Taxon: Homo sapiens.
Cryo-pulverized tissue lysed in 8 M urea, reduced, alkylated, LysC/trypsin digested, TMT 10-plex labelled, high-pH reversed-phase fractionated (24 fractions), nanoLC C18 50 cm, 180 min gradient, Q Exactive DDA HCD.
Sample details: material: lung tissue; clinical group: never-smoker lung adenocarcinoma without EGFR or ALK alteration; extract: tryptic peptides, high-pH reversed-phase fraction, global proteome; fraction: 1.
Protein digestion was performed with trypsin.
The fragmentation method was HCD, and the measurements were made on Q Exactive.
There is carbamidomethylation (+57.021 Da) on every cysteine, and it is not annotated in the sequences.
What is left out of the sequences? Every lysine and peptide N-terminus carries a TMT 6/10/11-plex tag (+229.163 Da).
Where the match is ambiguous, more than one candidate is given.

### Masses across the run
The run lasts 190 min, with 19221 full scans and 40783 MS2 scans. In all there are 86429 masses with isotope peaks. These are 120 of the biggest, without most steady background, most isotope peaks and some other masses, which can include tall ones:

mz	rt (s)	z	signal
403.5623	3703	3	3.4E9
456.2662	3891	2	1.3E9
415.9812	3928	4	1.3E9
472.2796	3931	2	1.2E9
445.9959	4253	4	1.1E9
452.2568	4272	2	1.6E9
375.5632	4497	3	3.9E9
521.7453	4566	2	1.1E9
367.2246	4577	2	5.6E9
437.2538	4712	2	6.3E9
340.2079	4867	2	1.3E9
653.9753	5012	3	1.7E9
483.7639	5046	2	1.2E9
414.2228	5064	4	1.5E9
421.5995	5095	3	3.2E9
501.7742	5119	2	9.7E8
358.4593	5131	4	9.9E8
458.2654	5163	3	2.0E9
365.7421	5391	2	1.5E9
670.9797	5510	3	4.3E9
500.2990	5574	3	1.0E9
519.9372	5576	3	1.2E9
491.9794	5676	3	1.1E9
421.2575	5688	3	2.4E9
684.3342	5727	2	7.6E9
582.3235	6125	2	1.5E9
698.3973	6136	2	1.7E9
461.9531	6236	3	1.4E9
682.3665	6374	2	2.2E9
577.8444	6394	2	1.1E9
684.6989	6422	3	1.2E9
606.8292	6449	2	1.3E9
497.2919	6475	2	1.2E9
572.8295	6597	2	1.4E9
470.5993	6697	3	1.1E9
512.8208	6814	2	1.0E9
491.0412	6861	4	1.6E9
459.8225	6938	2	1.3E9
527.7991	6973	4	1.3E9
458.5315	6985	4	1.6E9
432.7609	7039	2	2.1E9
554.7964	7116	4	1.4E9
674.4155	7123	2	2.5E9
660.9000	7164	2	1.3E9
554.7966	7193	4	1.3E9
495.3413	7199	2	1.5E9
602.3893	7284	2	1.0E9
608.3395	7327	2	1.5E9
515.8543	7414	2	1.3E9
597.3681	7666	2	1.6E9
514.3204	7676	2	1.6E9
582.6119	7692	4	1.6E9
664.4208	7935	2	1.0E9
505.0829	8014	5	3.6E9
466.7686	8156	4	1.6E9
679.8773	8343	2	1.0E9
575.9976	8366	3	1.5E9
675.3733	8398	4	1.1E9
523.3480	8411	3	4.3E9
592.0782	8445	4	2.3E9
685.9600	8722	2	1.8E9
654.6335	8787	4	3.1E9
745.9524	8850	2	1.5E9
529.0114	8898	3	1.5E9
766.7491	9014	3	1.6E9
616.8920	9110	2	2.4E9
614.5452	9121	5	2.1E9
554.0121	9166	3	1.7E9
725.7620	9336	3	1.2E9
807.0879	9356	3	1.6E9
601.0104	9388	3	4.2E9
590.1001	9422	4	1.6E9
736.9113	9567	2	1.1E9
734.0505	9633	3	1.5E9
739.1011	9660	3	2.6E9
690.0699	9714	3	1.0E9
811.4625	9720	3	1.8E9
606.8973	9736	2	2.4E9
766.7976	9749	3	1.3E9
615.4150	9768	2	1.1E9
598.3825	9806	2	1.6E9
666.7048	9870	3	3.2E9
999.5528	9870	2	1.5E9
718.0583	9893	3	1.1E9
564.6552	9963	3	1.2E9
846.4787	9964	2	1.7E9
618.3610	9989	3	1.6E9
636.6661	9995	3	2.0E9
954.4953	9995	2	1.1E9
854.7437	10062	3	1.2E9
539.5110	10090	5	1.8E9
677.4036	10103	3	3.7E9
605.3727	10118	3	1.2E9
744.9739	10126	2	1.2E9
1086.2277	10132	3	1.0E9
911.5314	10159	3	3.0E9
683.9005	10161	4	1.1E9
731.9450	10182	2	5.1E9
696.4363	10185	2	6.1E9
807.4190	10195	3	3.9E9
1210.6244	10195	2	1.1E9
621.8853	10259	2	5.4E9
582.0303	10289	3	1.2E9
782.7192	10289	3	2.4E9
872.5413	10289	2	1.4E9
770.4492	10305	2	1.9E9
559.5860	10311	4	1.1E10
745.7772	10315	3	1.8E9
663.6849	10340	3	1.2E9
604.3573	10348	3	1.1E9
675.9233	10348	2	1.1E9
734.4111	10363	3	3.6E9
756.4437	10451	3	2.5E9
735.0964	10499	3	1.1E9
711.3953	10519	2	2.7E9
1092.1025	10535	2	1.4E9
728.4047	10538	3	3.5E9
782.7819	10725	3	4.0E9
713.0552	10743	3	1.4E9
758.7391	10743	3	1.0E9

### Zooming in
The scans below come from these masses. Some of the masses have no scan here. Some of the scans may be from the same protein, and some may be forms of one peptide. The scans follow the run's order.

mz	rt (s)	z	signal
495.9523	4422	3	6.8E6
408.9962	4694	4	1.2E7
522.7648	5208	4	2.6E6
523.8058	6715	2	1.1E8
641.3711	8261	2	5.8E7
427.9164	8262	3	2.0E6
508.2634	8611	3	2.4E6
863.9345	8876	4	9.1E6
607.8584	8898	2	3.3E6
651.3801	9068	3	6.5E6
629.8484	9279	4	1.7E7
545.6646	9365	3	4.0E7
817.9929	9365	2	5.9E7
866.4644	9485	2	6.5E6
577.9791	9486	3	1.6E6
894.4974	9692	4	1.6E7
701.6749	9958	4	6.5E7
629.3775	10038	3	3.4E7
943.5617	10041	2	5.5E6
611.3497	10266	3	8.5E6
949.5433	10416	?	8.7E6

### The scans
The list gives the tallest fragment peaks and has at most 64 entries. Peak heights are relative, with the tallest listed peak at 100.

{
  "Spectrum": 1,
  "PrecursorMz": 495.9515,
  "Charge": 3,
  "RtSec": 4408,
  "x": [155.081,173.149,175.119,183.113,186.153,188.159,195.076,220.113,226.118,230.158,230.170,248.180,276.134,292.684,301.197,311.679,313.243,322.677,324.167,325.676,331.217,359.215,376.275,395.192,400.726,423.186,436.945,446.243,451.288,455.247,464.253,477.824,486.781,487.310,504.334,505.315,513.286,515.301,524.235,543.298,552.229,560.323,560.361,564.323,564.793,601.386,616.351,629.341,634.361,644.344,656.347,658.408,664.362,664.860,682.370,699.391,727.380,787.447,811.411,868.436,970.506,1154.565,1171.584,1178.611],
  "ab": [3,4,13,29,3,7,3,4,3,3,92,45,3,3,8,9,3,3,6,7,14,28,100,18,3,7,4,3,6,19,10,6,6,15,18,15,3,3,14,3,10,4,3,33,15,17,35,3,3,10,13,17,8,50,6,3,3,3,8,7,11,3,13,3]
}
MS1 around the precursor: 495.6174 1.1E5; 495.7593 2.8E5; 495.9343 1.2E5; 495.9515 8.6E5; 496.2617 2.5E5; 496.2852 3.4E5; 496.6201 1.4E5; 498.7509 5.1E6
Best candidate: EPSREGPQK - almost certain
From: UDP-glucose:glycoprotein glucosyltransferase 1 (UGGT1, Q9NYU2)
What each peak is: 376.28 y1 | 504.33 y2 | 601.39 y3 | 301.20 y3^2 | 658.41 y4 | 787.45 y5 | 564.32 y8^2 | 359.22 b1 | 543.30 b3 | 699.39 b4 | 487.31 y2-NH3 | 292.68 y3-NH3^2 | 682.37 b4-NH3 | 811.41 b5-NH3 | 868.44 b6-NH3 | 331.22 a1 | 515.30 a3 | 230.17 cleaved tag

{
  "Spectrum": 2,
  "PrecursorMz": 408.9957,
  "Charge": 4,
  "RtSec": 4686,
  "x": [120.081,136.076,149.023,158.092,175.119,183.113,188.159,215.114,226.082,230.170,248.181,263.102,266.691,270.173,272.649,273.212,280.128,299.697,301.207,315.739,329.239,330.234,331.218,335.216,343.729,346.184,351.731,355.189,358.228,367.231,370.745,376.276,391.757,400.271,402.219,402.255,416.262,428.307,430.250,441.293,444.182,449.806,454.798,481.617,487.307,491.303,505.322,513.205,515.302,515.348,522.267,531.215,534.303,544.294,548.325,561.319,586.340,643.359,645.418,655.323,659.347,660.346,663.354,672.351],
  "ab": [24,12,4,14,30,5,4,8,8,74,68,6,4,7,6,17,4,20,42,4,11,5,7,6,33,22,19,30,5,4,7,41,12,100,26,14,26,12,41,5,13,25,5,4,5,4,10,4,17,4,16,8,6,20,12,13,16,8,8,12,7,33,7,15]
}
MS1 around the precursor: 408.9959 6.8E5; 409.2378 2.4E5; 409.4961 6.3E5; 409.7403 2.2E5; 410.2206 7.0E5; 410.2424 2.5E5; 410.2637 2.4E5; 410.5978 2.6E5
Best candidate: unidentified

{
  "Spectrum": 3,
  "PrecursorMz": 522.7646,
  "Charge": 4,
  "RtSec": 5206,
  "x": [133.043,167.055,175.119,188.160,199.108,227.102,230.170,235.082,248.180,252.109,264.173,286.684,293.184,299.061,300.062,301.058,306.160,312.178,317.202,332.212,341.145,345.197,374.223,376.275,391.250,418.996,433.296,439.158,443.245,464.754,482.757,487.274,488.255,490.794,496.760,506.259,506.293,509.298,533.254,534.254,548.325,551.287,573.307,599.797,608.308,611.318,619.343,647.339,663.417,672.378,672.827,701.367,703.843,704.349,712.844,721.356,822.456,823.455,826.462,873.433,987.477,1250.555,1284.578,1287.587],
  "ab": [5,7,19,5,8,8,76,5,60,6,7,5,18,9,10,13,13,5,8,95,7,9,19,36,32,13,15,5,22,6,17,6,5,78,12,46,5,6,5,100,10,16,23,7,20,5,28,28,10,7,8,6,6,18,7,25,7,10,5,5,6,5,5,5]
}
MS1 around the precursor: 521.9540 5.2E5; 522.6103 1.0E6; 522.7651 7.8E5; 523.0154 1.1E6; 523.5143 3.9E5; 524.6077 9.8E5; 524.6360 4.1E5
Best candidate: SGCIPENHGEDMRK - almost certain
From: Pseudouridylate synthase 1 homolog (PUS1, Q9Y606)
What each peak is: 376.28 y1 | 663.42 y3 | 332.21 y3^2 | 482.76 y6^2 | 551.29 y7^2 | 608.31 y8^2 | 672.83 y9^2 | 721.36 y10^2 | 317.20 b1 | 374.22 b2 | 534.25 b3 | 647.34 b4 | 873.43 b6 | 987.48 b7 | 599.80 y8-NH3^2 | 712.84 y10-NH3^2 | 506.26 a3 | 619.34 a4 | 199.11 int(PE-CO) | 227.10 int(PE) | 252.11 int(NH) | 341.15 int(PEN) | 439.16 int(HGED) | 133.04 imm C(cam) | 230.17 cleaved tag

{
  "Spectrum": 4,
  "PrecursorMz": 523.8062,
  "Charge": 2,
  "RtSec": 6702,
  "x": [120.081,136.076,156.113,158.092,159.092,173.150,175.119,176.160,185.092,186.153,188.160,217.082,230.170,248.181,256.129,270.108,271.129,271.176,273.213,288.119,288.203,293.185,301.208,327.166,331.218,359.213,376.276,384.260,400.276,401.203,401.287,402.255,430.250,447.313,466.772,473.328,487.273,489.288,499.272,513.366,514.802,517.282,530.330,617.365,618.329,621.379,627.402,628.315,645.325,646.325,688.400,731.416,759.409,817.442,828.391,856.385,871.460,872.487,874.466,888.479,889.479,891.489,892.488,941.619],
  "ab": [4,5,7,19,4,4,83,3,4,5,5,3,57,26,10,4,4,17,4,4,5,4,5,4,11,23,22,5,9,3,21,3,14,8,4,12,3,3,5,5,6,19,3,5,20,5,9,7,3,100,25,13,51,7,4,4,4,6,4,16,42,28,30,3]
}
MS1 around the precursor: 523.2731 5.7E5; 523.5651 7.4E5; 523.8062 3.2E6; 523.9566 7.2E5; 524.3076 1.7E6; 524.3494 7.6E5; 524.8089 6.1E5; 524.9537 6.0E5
Best candidate: EASELLR - almost certain
From: Unconventional myosin-Ic (MYO1C, O00159) (or a close relative)
What each peak is: 175.12 y1 | 288.20 y2 | 401.29 y3 | 530.33 y4 | 617.37 y5 | 688.40 y6 | 359.21 b1 | 430.25 b2 | 517.28 b3 | 646.33 b4 | 759.41 b5 | 872.49 b6 | 158.09 y1-NH3 | 271.18 y2-NH3 | 384.26 y3-NH3 | 499.27 b3-H2O | 628.32 b4-H2O | 331.22 a1 | 402.26 a2 | 489.29 a3 | 618.33 a4 | 731.42 a5 | 514.80 precursor-H2O^2 | 217.08 int(SE) | 270.11 int(ASE-H2O) | 288.12 int(ASE) | 401.20 int(ASEL) | 230.17 cleaved tag

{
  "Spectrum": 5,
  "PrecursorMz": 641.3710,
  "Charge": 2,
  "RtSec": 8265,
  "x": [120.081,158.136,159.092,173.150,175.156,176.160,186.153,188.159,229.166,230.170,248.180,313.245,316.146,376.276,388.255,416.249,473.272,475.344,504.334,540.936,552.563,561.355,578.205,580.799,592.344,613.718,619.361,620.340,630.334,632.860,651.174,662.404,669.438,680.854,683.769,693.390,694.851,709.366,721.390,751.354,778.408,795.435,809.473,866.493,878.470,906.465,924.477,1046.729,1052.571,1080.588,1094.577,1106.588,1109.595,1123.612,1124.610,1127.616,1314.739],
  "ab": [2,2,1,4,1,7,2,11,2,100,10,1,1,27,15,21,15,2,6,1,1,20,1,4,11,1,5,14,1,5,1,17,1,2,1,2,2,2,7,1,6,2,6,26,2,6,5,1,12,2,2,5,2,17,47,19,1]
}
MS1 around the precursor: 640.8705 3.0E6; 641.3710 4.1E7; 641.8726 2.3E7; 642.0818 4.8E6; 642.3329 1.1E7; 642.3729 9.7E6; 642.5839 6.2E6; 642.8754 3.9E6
Best candidate: WGFTGQK - almost certain
From: UDP-glucose:glycoprotein glucosyltransferase 1 (UGGT1, Q9NYU2)
What each peak is: 376.28 y1 | 504.33 y2 | 561.36 y3 | 662.40 y4 | 809.47 y5 | 866.49 y6 | 416.25 b1 | 473.27 b2 | 620.34 b3 | 721.39 b4 | 778.41 b5 | 906.47 b6 | 388.26 a1 | 592.34 a3 | 693.39 a4 | 878.47 a6 | 632.86 precursor-NH3^2 | 120.08 imm F | 159.09 imm W | 230.17 cleaved tag

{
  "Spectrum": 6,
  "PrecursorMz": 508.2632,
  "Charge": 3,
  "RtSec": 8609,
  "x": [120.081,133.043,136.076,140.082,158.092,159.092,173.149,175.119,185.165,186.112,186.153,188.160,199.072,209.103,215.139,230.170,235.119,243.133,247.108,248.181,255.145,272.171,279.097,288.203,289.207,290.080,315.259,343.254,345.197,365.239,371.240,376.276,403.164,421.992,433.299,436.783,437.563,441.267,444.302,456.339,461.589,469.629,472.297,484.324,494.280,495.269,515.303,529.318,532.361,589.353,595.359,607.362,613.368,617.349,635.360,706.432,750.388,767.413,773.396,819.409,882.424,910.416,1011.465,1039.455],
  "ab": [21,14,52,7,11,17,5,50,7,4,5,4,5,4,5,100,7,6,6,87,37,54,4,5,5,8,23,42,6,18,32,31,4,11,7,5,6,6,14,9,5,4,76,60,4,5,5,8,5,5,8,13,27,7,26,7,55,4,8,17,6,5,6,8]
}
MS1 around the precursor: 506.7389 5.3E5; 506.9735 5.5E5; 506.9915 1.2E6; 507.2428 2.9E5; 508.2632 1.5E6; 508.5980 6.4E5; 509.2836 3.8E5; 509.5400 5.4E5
Best candidate: IEYDCELVPR - almost certain
From: Protein RCC2 (RCC2, Q9P258)
What each peak is: 175.12 y1 | 272.17 y2 | 371.24 y3 | 484.32 y4 | 613.37 y5 | 773.40 y6 | 343.25 b1 | 472.30 b2 | 635.36 b3 | 750.39 b4 | 910.42 b5 | 1039.46 b6 | 158.09 y1-NH3 | 255.15 y2-NH3 | 595.36 y5-H2O | 617.35 b3-H2O | 315.26 a1 | 444.30 a2 | 607.36 a3 | 882.42 a5 | 1011.47 a6 | 215.14 int(EL-CO) | 243.13 int(EL) | 279.10 int(YD) | 290.08 int(CE) | 403.16 int(CEL) | 133.04 imm C(cam) | 136.08 imm Y | 230.17 cleaved tag

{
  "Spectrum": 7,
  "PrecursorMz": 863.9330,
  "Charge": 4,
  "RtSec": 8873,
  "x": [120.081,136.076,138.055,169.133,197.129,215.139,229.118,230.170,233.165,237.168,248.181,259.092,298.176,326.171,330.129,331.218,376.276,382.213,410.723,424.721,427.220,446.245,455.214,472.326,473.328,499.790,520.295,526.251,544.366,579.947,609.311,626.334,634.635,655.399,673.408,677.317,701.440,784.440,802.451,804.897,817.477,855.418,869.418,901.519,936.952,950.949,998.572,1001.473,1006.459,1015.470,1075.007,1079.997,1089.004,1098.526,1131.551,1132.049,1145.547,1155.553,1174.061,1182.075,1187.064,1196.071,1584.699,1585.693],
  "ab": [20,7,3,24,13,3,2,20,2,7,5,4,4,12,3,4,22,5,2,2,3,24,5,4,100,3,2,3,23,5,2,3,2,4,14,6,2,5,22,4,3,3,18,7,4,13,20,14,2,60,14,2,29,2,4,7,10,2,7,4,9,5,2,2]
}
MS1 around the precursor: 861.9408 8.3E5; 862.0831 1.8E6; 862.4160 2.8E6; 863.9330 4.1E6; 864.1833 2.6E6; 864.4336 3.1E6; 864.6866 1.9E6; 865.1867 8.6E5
Best candidate: TDYM[Oxidation]VGSYGPRAEEYEFLTPVEEAPK - highly likely
From: Rho GDP-dissociation inhibitor 1 (ARHGDIA, P52565)
What each peak is: 376.28 y1 | 473.33 y2 | 237.17 y2^2 | 544.37 y3 | 673.41 y4 | 802.45 y5 | 901.52 y6 | 998.57 y7 | 499.79 y7^2 | 331.22 b1 | 446.25 b2 | 609.31 b3 | 855.42 b5 | 655.40 y4-H2O | 784.44 y5-H2O | 1098.53 b8-CH4SO | 1155.55 b9-CH4SO | 169.13 int(PV-CO) | 197.13 int(PV) | 215.14 int(LT) | 229.12 int(VE) | 259.09 int(EE) | 298.18 int(TPV) | 326.17 int(PVE) | 330.13 int(AEE) | 427.22 int(TPVE) | 455.21 int(PVEE) | 526.25 int(PVEEA) | 120.08 imm F | 136.08 imm Y | 230.17 cleaved tag

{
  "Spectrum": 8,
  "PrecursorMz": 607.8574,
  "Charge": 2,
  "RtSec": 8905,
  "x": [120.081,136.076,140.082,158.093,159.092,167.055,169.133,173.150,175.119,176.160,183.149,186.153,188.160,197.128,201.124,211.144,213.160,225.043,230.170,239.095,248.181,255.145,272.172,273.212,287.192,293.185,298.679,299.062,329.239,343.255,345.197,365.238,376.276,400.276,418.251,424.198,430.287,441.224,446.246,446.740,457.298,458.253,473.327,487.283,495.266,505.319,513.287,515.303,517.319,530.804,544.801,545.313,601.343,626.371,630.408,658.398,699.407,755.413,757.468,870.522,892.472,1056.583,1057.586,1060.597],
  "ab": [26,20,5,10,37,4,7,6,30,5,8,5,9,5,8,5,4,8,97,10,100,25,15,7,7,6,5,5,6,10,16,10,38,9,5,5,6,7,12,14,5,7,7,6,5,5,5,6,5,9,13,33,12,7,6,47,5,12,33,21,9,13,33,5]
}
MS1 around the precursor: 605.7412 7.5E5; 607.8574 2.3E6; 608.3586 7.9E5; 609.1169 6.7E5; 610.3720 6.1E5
Best candidate: DTVIVWPR - almost certain
From: Diamine oxidase [copper-containing] (AOC1, P19801)
What each peak is: 175.12 y1 | 272.17 y2 | 458.25 y3 | 870.52 y7 | 345.20 b1 | 446.25 b2 | 545.31 b3 | 658.40 b4 | 757.47 b5 | 158.09 y1-NH3 | 255.15 y2-NH3 | 441.22 y3-NH3 | 418.25 a2 | 517.32 a3 | 630.41 a4 | 159.09 imm W | 230.17 cleaved tag

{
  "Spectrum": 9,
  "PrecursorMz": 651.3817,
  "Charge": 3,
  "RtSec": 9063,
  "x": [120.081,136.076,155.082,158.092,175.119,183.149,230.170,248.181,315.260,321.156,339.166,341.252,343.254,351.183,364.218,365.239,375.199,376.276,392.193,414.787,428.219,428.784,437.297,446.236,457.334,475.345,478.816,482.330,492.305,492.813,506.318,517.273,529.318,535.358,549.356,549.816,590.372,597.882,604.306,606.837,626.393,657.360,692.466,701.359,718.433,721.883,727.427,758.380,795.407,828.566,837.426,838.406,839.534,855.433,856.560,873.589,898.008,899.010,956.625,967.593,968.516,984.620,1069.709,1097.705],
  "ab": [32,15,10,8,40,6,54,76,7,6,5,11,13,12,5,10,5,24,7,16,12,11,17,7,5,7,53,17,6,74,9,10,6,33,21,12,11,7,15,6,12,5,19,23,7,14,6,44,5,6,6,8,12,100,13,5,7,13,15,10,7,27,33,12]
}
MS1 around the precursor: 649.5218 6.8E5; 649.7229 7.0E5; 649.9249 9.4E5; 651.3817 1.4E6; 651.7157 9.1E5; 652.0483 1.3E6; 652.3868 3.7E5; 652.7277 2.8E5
Best candidate: LRPLFQLPGPSAAAER - almost certain
From: Protein phosphatase 1 regulatory subunit 3G (PPP1R3G, B7ZBB8)
What each peak is: 175.12 y1 | 375.20 y3 | 446.24 y4 | 517.27 y5 | 604.31 y6 | 701.36 y7 | 351.18 y7^2 | 758.38 y8 | 855.43 y9 | 428.22 y9^2 | 968.52 y10 | 343.25 b1 | 856.56 b5 | 428.78 b5^2 | 984.62 b6 | 492.81 b6^2 | 1097.71 b7 | 549.36 b7^2 | 597.88 b8^2 | 626.39 b9^2 | 718.43 b11^2 | 158.09 y1-NH3 | 837.43 y9-H2O | 838.41 y9-NH3 | 482.33 b2-NH3 | 692.47 b4-NH3 | 839.53 b5-NH3 | 967.59 b6-NH3 | 315.26 a1 | 828.57 a5 | 956.63 a6 | 1069.71 a7 | 155.08 int(PG) | 339.17 int(PGPS) | 120.08 imm F | 230.17 cleaved tag

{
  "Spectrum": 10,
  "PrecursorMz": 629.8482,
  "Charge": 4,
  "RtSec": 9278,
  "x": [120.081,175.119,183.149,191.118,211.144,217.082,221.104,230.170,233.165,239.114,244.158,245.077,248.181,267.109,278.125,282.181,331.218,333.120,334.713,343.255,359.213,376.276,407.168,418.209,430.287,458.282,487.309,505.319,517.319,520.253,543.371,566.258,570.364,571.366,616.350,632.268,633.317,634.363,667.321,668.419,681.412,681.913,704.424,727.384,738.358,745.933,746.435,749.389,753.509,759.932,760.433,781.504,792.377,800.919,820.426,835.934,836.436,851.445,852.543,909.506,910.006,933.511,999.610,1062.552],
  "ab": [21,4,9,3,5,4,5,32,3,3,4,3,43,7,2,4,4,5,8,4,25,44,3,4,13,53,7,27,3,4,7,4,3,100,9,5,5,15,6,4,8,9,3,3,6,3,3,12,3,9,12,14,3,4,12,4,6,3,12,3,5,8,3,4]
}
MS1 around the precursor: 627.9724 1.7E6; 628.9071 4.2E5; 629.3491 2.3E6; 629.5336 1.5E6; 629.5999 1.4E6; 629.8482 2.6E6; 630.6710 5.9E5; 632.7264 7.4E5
Best candidate: EVLPLAFLGM[Oxidation]HEIADEEK as its M+1 isotope - highly likely
From: Proteasome adapter and scaffold protein ECM29 (ECPAS, Q5VYK3)
What each peak is: 376.28 y1 | 505.32 y2 | 634.36 y3 | 749.39 y4 | 820.43 y5 | 933.51 y6 | 1062.55 y7 | 359.21 b1 | 458.28 b2 | 571.37 b3 | 668.42 b4 | 781.50 b5 | 852.54 b6 | 999.61 b7 | 487.31 y2-H2O | 244.16 y2-H2O^2 | 616.35 y3-H2O | 331.22 a1 | 430.29 a2 | 543.37 a3 | 753.51 a5 | 183.15 int(LP-CO) | 211.14 int(LP) | 217.08 int(DE-CO) | 239.11 int(HE-CO) | 245.08 int(DE) | 267.11 int(HE) | 282.18 int(PLA) | 120.08 imm F | 230.17 cleaved tag

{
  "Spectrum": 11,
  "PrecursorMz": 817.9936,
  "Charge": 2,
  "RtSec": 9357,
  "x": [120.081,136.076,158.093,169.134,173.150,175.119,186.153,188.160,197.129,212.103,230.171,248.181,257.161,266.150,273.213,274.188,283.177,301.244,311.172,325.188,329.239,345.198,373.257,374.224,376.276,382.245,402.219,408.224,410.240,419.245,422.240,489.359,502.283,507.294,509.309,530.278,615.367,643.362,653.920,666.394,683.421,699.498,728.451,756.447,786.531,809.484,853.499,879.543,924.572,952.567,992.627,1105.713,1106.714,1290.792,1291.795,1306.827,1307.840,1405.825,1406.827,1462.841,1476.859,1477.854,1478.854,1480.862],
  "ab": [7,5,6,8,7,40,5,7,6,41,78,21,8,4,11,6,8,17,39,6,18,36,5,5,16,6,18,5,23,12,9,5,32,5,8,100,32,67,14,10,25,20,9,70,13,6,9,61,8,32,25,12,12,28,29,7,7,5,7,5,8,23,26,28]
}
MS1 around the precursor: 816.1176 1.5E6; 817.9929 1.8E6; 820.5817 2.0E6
Best candidate: DGQILPVPNVVVR - almost certain
From: Protein RCC2 (RCC2, Q9P258)
What each peak is: 175.12 y1 | 274.19 y2 | 373.26 y3 | 683.42 y6 | 879.54 y8 | 992.63 y9 | 1105.71 y10 | 1290.79 y12 | 345.20 b1 | 402.22 b2 | 530.28 b3 | 643.36 b4 | 756.45 b5 | 853.50 b6 | 952.57 b7 | 158.09 y1-NH3 | 257.16 y2-NH3 | 666.39 y6-NH3 | 374.22 a2 | 502.28 a3 | 615.37 a4 | 728.45 a5 | 924.57 a7 | 809.48 precursor-NH3^2 | 169.13 int(PV-CO) | 197.13 int(PV) | 212.10 int(PN) | 311.17 int(VPN) | 408.22 int(PVPN) | 410.24 int(VPNV) | 507.29 int(PVPNV) | 509.31 int(PNVVV) | 230.17 cleaved tag | 1106.71 y10 M+1 | 1291.80 y12 M+1

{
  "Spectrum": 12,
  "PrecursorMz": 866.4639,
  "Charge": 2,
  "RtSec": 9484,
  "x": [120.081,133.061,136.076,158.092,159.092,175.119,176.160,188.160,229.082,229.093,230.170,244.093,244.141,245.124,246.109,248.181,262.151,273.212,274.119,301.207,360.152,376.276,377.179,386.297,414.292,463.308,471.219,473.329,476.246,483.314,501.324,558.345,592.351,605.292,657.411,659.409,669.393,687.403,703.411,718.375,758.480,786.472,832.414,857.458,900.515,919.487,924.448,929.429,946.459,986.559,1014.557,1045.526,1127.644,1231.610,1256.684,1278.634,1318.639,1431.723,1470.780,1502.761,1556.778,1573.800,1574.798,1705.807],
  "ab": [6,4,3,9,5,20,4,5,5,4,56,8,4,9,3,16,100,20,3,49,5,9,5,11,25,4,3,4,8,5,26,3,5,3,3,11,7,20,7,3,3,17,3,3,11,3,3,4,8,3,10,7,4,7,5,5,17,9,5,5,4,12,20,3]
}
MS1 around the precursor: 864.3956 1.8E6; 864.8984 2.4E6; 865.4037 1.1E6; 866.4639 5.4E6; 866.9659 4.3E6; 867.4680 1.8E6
Best candidate: AISWVNNLEVDSR - almost certain
From: UDP-glucose:glycoprotein glucosyltransferase 1 (UGGT1, Q9NYU2)
What each peak is: 175.12 y1 | 262.15 y2 | 377.18 y3 | 476.25 y4 | 605.29 y5 | 718.38 y6 | 832.41 y7 | 946.46 y8 | 1045.53 y9 | 1231.61 y10 | 1318.64 y11 | 1431.72 y12 | 301.21 b1 | 414.29 b2 | 501.32 b3 | 687.40 b4 | 786.47 b5 | 900.52 b6 | 1014.56 b7 | 1127.64 b8 | 1256.68 b9 | 1470.78 b11 | 158.09 y1-NH3 | 244.14 y2-H2O | 245.12 y2-NH3 | 360.15 y3-NH3 | 929.43 y8-NH3 | 483.31 b3-H2O | 669.39 b4-H2O | 273.21 a1 | 386.30 a2 | 473.33 a3 | 659.41 a4 | 758.48 a5 | 986.56 a7 | 857.46 precursor-H2O^2 | 229.09 int(NN) | 274.12 int(SW) | 471.22 int(NNLE) | 159.09 imm W | 230.17 cleaved tag

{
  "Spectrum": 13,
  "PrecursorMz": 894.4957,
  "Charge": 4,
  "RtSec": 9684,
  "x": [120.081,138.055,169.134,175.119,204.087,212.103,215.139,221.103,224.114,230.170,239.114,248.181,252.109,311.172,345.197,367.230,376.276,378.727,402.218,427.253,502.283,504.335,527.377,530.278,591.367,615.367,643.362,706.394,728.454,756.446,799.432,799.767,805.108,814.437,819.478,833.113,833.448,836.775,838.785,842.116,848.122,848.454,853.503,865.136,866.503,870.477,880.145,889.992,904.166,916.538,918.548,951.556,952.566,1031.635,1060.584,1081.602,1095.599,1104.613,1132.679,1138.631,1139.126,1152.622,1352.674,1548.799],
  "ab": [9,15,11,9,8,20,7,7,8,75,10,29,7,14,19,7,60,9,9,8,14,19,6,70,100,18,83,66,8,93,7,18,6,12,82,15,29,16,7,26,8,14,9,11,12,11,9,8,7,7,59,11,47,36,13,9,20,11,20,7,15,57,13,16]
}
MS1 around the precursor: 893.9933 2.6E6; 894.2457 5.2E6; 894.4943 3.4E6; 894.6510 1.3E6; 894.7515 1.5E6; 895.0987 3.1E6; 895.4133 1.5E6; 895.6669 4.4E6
Best candidate: DGQILPVPNVVVRDVACGANHTLVLDSQK as its M+2 isotope - almost certain
From: Protein RCC2 (RCC2, Q9P258)
What each peak is: 376.28 y1 | 504.34 y2 | 591.37 y3 | 706.39 y4 | 819.48 y5 | 918.55 y6 | 1031.64 y7 | 1132.68 y8 | 842.12 y21^3 | 345.20 b1 | 402.22 b2 | 530.28 b3 | 643.36 b4 | 756.45 b5 | 853.50 b6 | 952.57 b7 | 866.50 b14^2 | 951.56 b16^2 | 1095.60 b19^2 | 1152.62 b20^2 | 814.44 b21^3 | 848.12 b22^3 | 502.28 a3 | 615.37 a4 | 728.45 a5 | 212.10 int(PN) | 215.14 int(TL) | 221.10 int(HT-H2O) | 224.11 int(NH-CO) | 239.11 int(HT) | 252.11 int(NH) | 311.17 int(VPN) | 230.17 cleaved tag | 848.45 b22^3 M+1

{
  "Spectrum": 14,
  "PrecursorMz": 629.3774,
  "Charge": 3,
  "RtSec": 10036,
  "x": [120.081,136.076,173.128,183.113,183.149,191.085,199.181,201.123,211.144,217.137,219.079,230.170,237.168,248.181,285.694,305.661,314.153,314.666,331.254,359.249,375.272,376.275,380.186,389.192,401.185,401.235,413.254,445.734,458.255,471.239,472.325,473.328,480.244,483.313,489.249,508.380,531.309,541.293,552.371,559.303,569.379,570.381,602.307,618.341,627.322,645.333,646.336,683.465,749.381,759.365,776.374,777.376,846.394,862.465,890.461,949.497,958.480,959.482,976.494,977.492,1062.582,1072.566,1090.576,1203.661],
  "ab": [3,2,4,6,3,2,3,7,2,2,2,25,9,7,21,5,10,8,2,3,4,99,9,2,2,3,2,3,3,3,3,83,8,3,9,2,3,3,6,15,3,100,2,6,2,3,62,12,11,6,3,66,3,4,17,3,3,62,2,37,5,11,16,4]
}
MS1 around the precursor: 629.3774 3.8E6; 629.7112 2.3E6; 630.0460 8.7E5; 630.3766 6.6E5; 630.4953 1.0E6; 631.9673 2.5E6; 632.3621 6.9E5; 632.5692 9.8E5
Best candidate: GNGTSMISLIIPPK - almost certain
From: Eukaryotic peptide chain release factor subunit 1 (ETF1, P62495)
What each peak is: 376.28 y1 | 473.33 y2 | 237.17 y2^2 | 570.38 y3 | 285.69 y3^2 | 683.47 y4 | 401.24 b2 | 458.26 b3 | 559.30 b4 | 646.34 b5 | 777.38 b6 | 890.46 b7 | 977.49 b8 | 1090.58 b9 | 1203.66 b10 | 359.25 y1-NH3 | 552.37 y3-H2O | 541.29 b4-H2O | 759.37 b6-H2O | 959.48 b8-H2O | 1072.57 b9-H2O | 531.31 a4 | 618.34 a5 | 749.38 a6 | 862.47 a7 | 949.50 a8 | 1062.58 a9 | 173.13 int(IS-CO) | 183.11 int(IS-H2O) | 183.15 int(IP-CO) | 191.09 int(SM-CO) | 201.12 int(IS) | 211.14 int(IP) | 219.08 int(SM) | 230.17 cleaved tag

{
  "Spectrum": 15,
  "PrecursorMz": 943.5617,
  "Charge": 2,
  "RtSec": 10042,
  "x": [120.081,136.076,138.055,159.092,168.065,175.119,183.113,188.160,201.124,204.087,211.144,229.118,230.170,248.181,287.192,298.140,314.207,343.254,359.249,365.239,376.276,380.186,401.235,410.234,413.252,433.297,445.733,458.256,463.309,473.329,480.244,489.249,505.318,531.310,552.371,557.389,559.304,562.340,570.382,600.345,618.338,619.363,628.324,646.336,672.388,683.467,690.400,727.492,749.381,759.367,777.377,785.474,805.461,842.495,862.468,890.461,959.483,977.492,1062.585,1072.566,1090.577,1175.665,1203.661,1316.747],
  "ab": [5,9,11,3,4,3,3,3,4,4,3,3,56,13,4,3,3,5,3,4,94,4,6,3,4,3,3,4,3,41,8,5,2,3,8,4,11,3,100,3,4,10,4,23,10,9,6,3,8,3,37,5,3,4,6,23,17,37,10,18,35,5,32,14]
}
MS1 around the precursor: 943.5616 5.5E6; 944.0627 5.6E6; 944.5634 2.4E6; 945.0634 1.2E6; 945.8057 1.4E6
Same neutral mass as scan 14, at another charge and at about the same time. Recurring here: that scan's b7, b8, b9, b10, y1, y2, y3 and y4.
Best candidate: GNGTSMISLIIPPK - almost certain
From: Eukaryotic peptide chain release factor subunit 1 (ETF1, P62495)
What each peak is: 376.28 y1 | 473.33 y2 | 570.38 y3 | 683.47 y4 | 287.19 b1 | 401.24 b2 | 458.26 b3 | 559.30 b4 | 646.34 b5 | 777.38 b6 | 890.46 b7 | 977.49 b8 | 1090.58 b9 | 1203.66 b10 | 1316.75 b11 | 359.25 y1-NH3 | 552.37 y3-H2O | 628.32 b5-H2O | 759.37 b6-H2O | 959.48 b8-H2O | 1072.57 b9-H2O | 531.31 a4 | 618.34 a5 | 749.38 a6 | 862.47 a7 | 1062.59 a9 | 1175.67 a10 | 183.11 int(IS-H2O) | 201.12 int(IS) | 211.14 int(IP) | 314.21 int(ISL) | 230.17 cleaved tag

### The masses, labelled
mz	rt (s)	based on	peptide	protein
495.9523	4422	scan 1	EPSREGPQK	UGGT1
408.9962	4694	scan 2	unknown	-
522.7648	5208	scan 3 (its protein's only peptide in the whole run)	SGCIPENHGEDMRK	PUS1 (rests on one peptide)
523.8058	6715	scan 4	EASELLR	MYO1C (or a close relative)
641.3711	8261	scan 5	WGFTGQK	UGGT1
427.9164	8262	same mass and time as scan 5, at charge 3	WGFTGQK	UGGT1
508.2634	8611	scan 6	IEYDCELVPR	RCC2
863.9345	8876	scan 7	TDYM[Oxidation]VGSYGPRAEEYEFLTPVEEAPK	ARHGDIA
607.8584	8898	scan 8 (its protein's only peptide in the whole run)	DTVIVWPR	AOC1 (rests on one peptide)
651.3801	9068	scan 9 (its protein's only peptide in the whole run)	LRPLFQLPGPSAAAER	PPP1R3G (rests on one peptide)
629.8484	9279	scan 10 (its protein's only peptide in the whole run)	EVLPLAFLGM[Oxidation]HEIADEEK as its M+1 isotope	ECPAS (rests on one peptide)
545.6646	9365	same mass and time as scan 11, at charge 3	DGQILPVPNVVVR	RCC2
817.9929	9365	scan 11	DGQILPVPNVVVR	RCC2
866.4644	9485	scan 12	AISWVNNLEVDSR	UGGT1
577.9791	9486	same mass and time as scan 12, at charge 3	AISWVNNLEVDSR	UGGT1
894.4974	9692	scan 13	DGQILPVPNVVVRDVACGANHTLVLDSQK as its M+2 isotope	RCC2
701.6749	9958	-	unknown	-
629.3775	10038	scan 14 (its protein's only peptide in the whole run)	GNGTSMISLIIPPK	ETF1 (rests on one peptide)
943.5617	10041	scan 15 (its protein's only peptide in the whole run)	GNGTSMISLIIPPK	ETF1 (rests on one peptide)
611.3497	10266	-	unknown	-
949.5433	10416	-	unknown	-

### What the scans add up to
- Scans 1, 5 and 12: 3 peptides of UDP-glucose:glycoprotein glucosyltransferase 1 (UGGT1, Q9NYU2). These scans cover residues 457-469, 1238-1244 and 1543-1551 of its 1555 residues.
- Scans 6, 11 and 13: 3 peptides of Protein RCC2 (RCC2, Q9P258). These scans cover residues 301-310 and 321-349 of its 522 residues.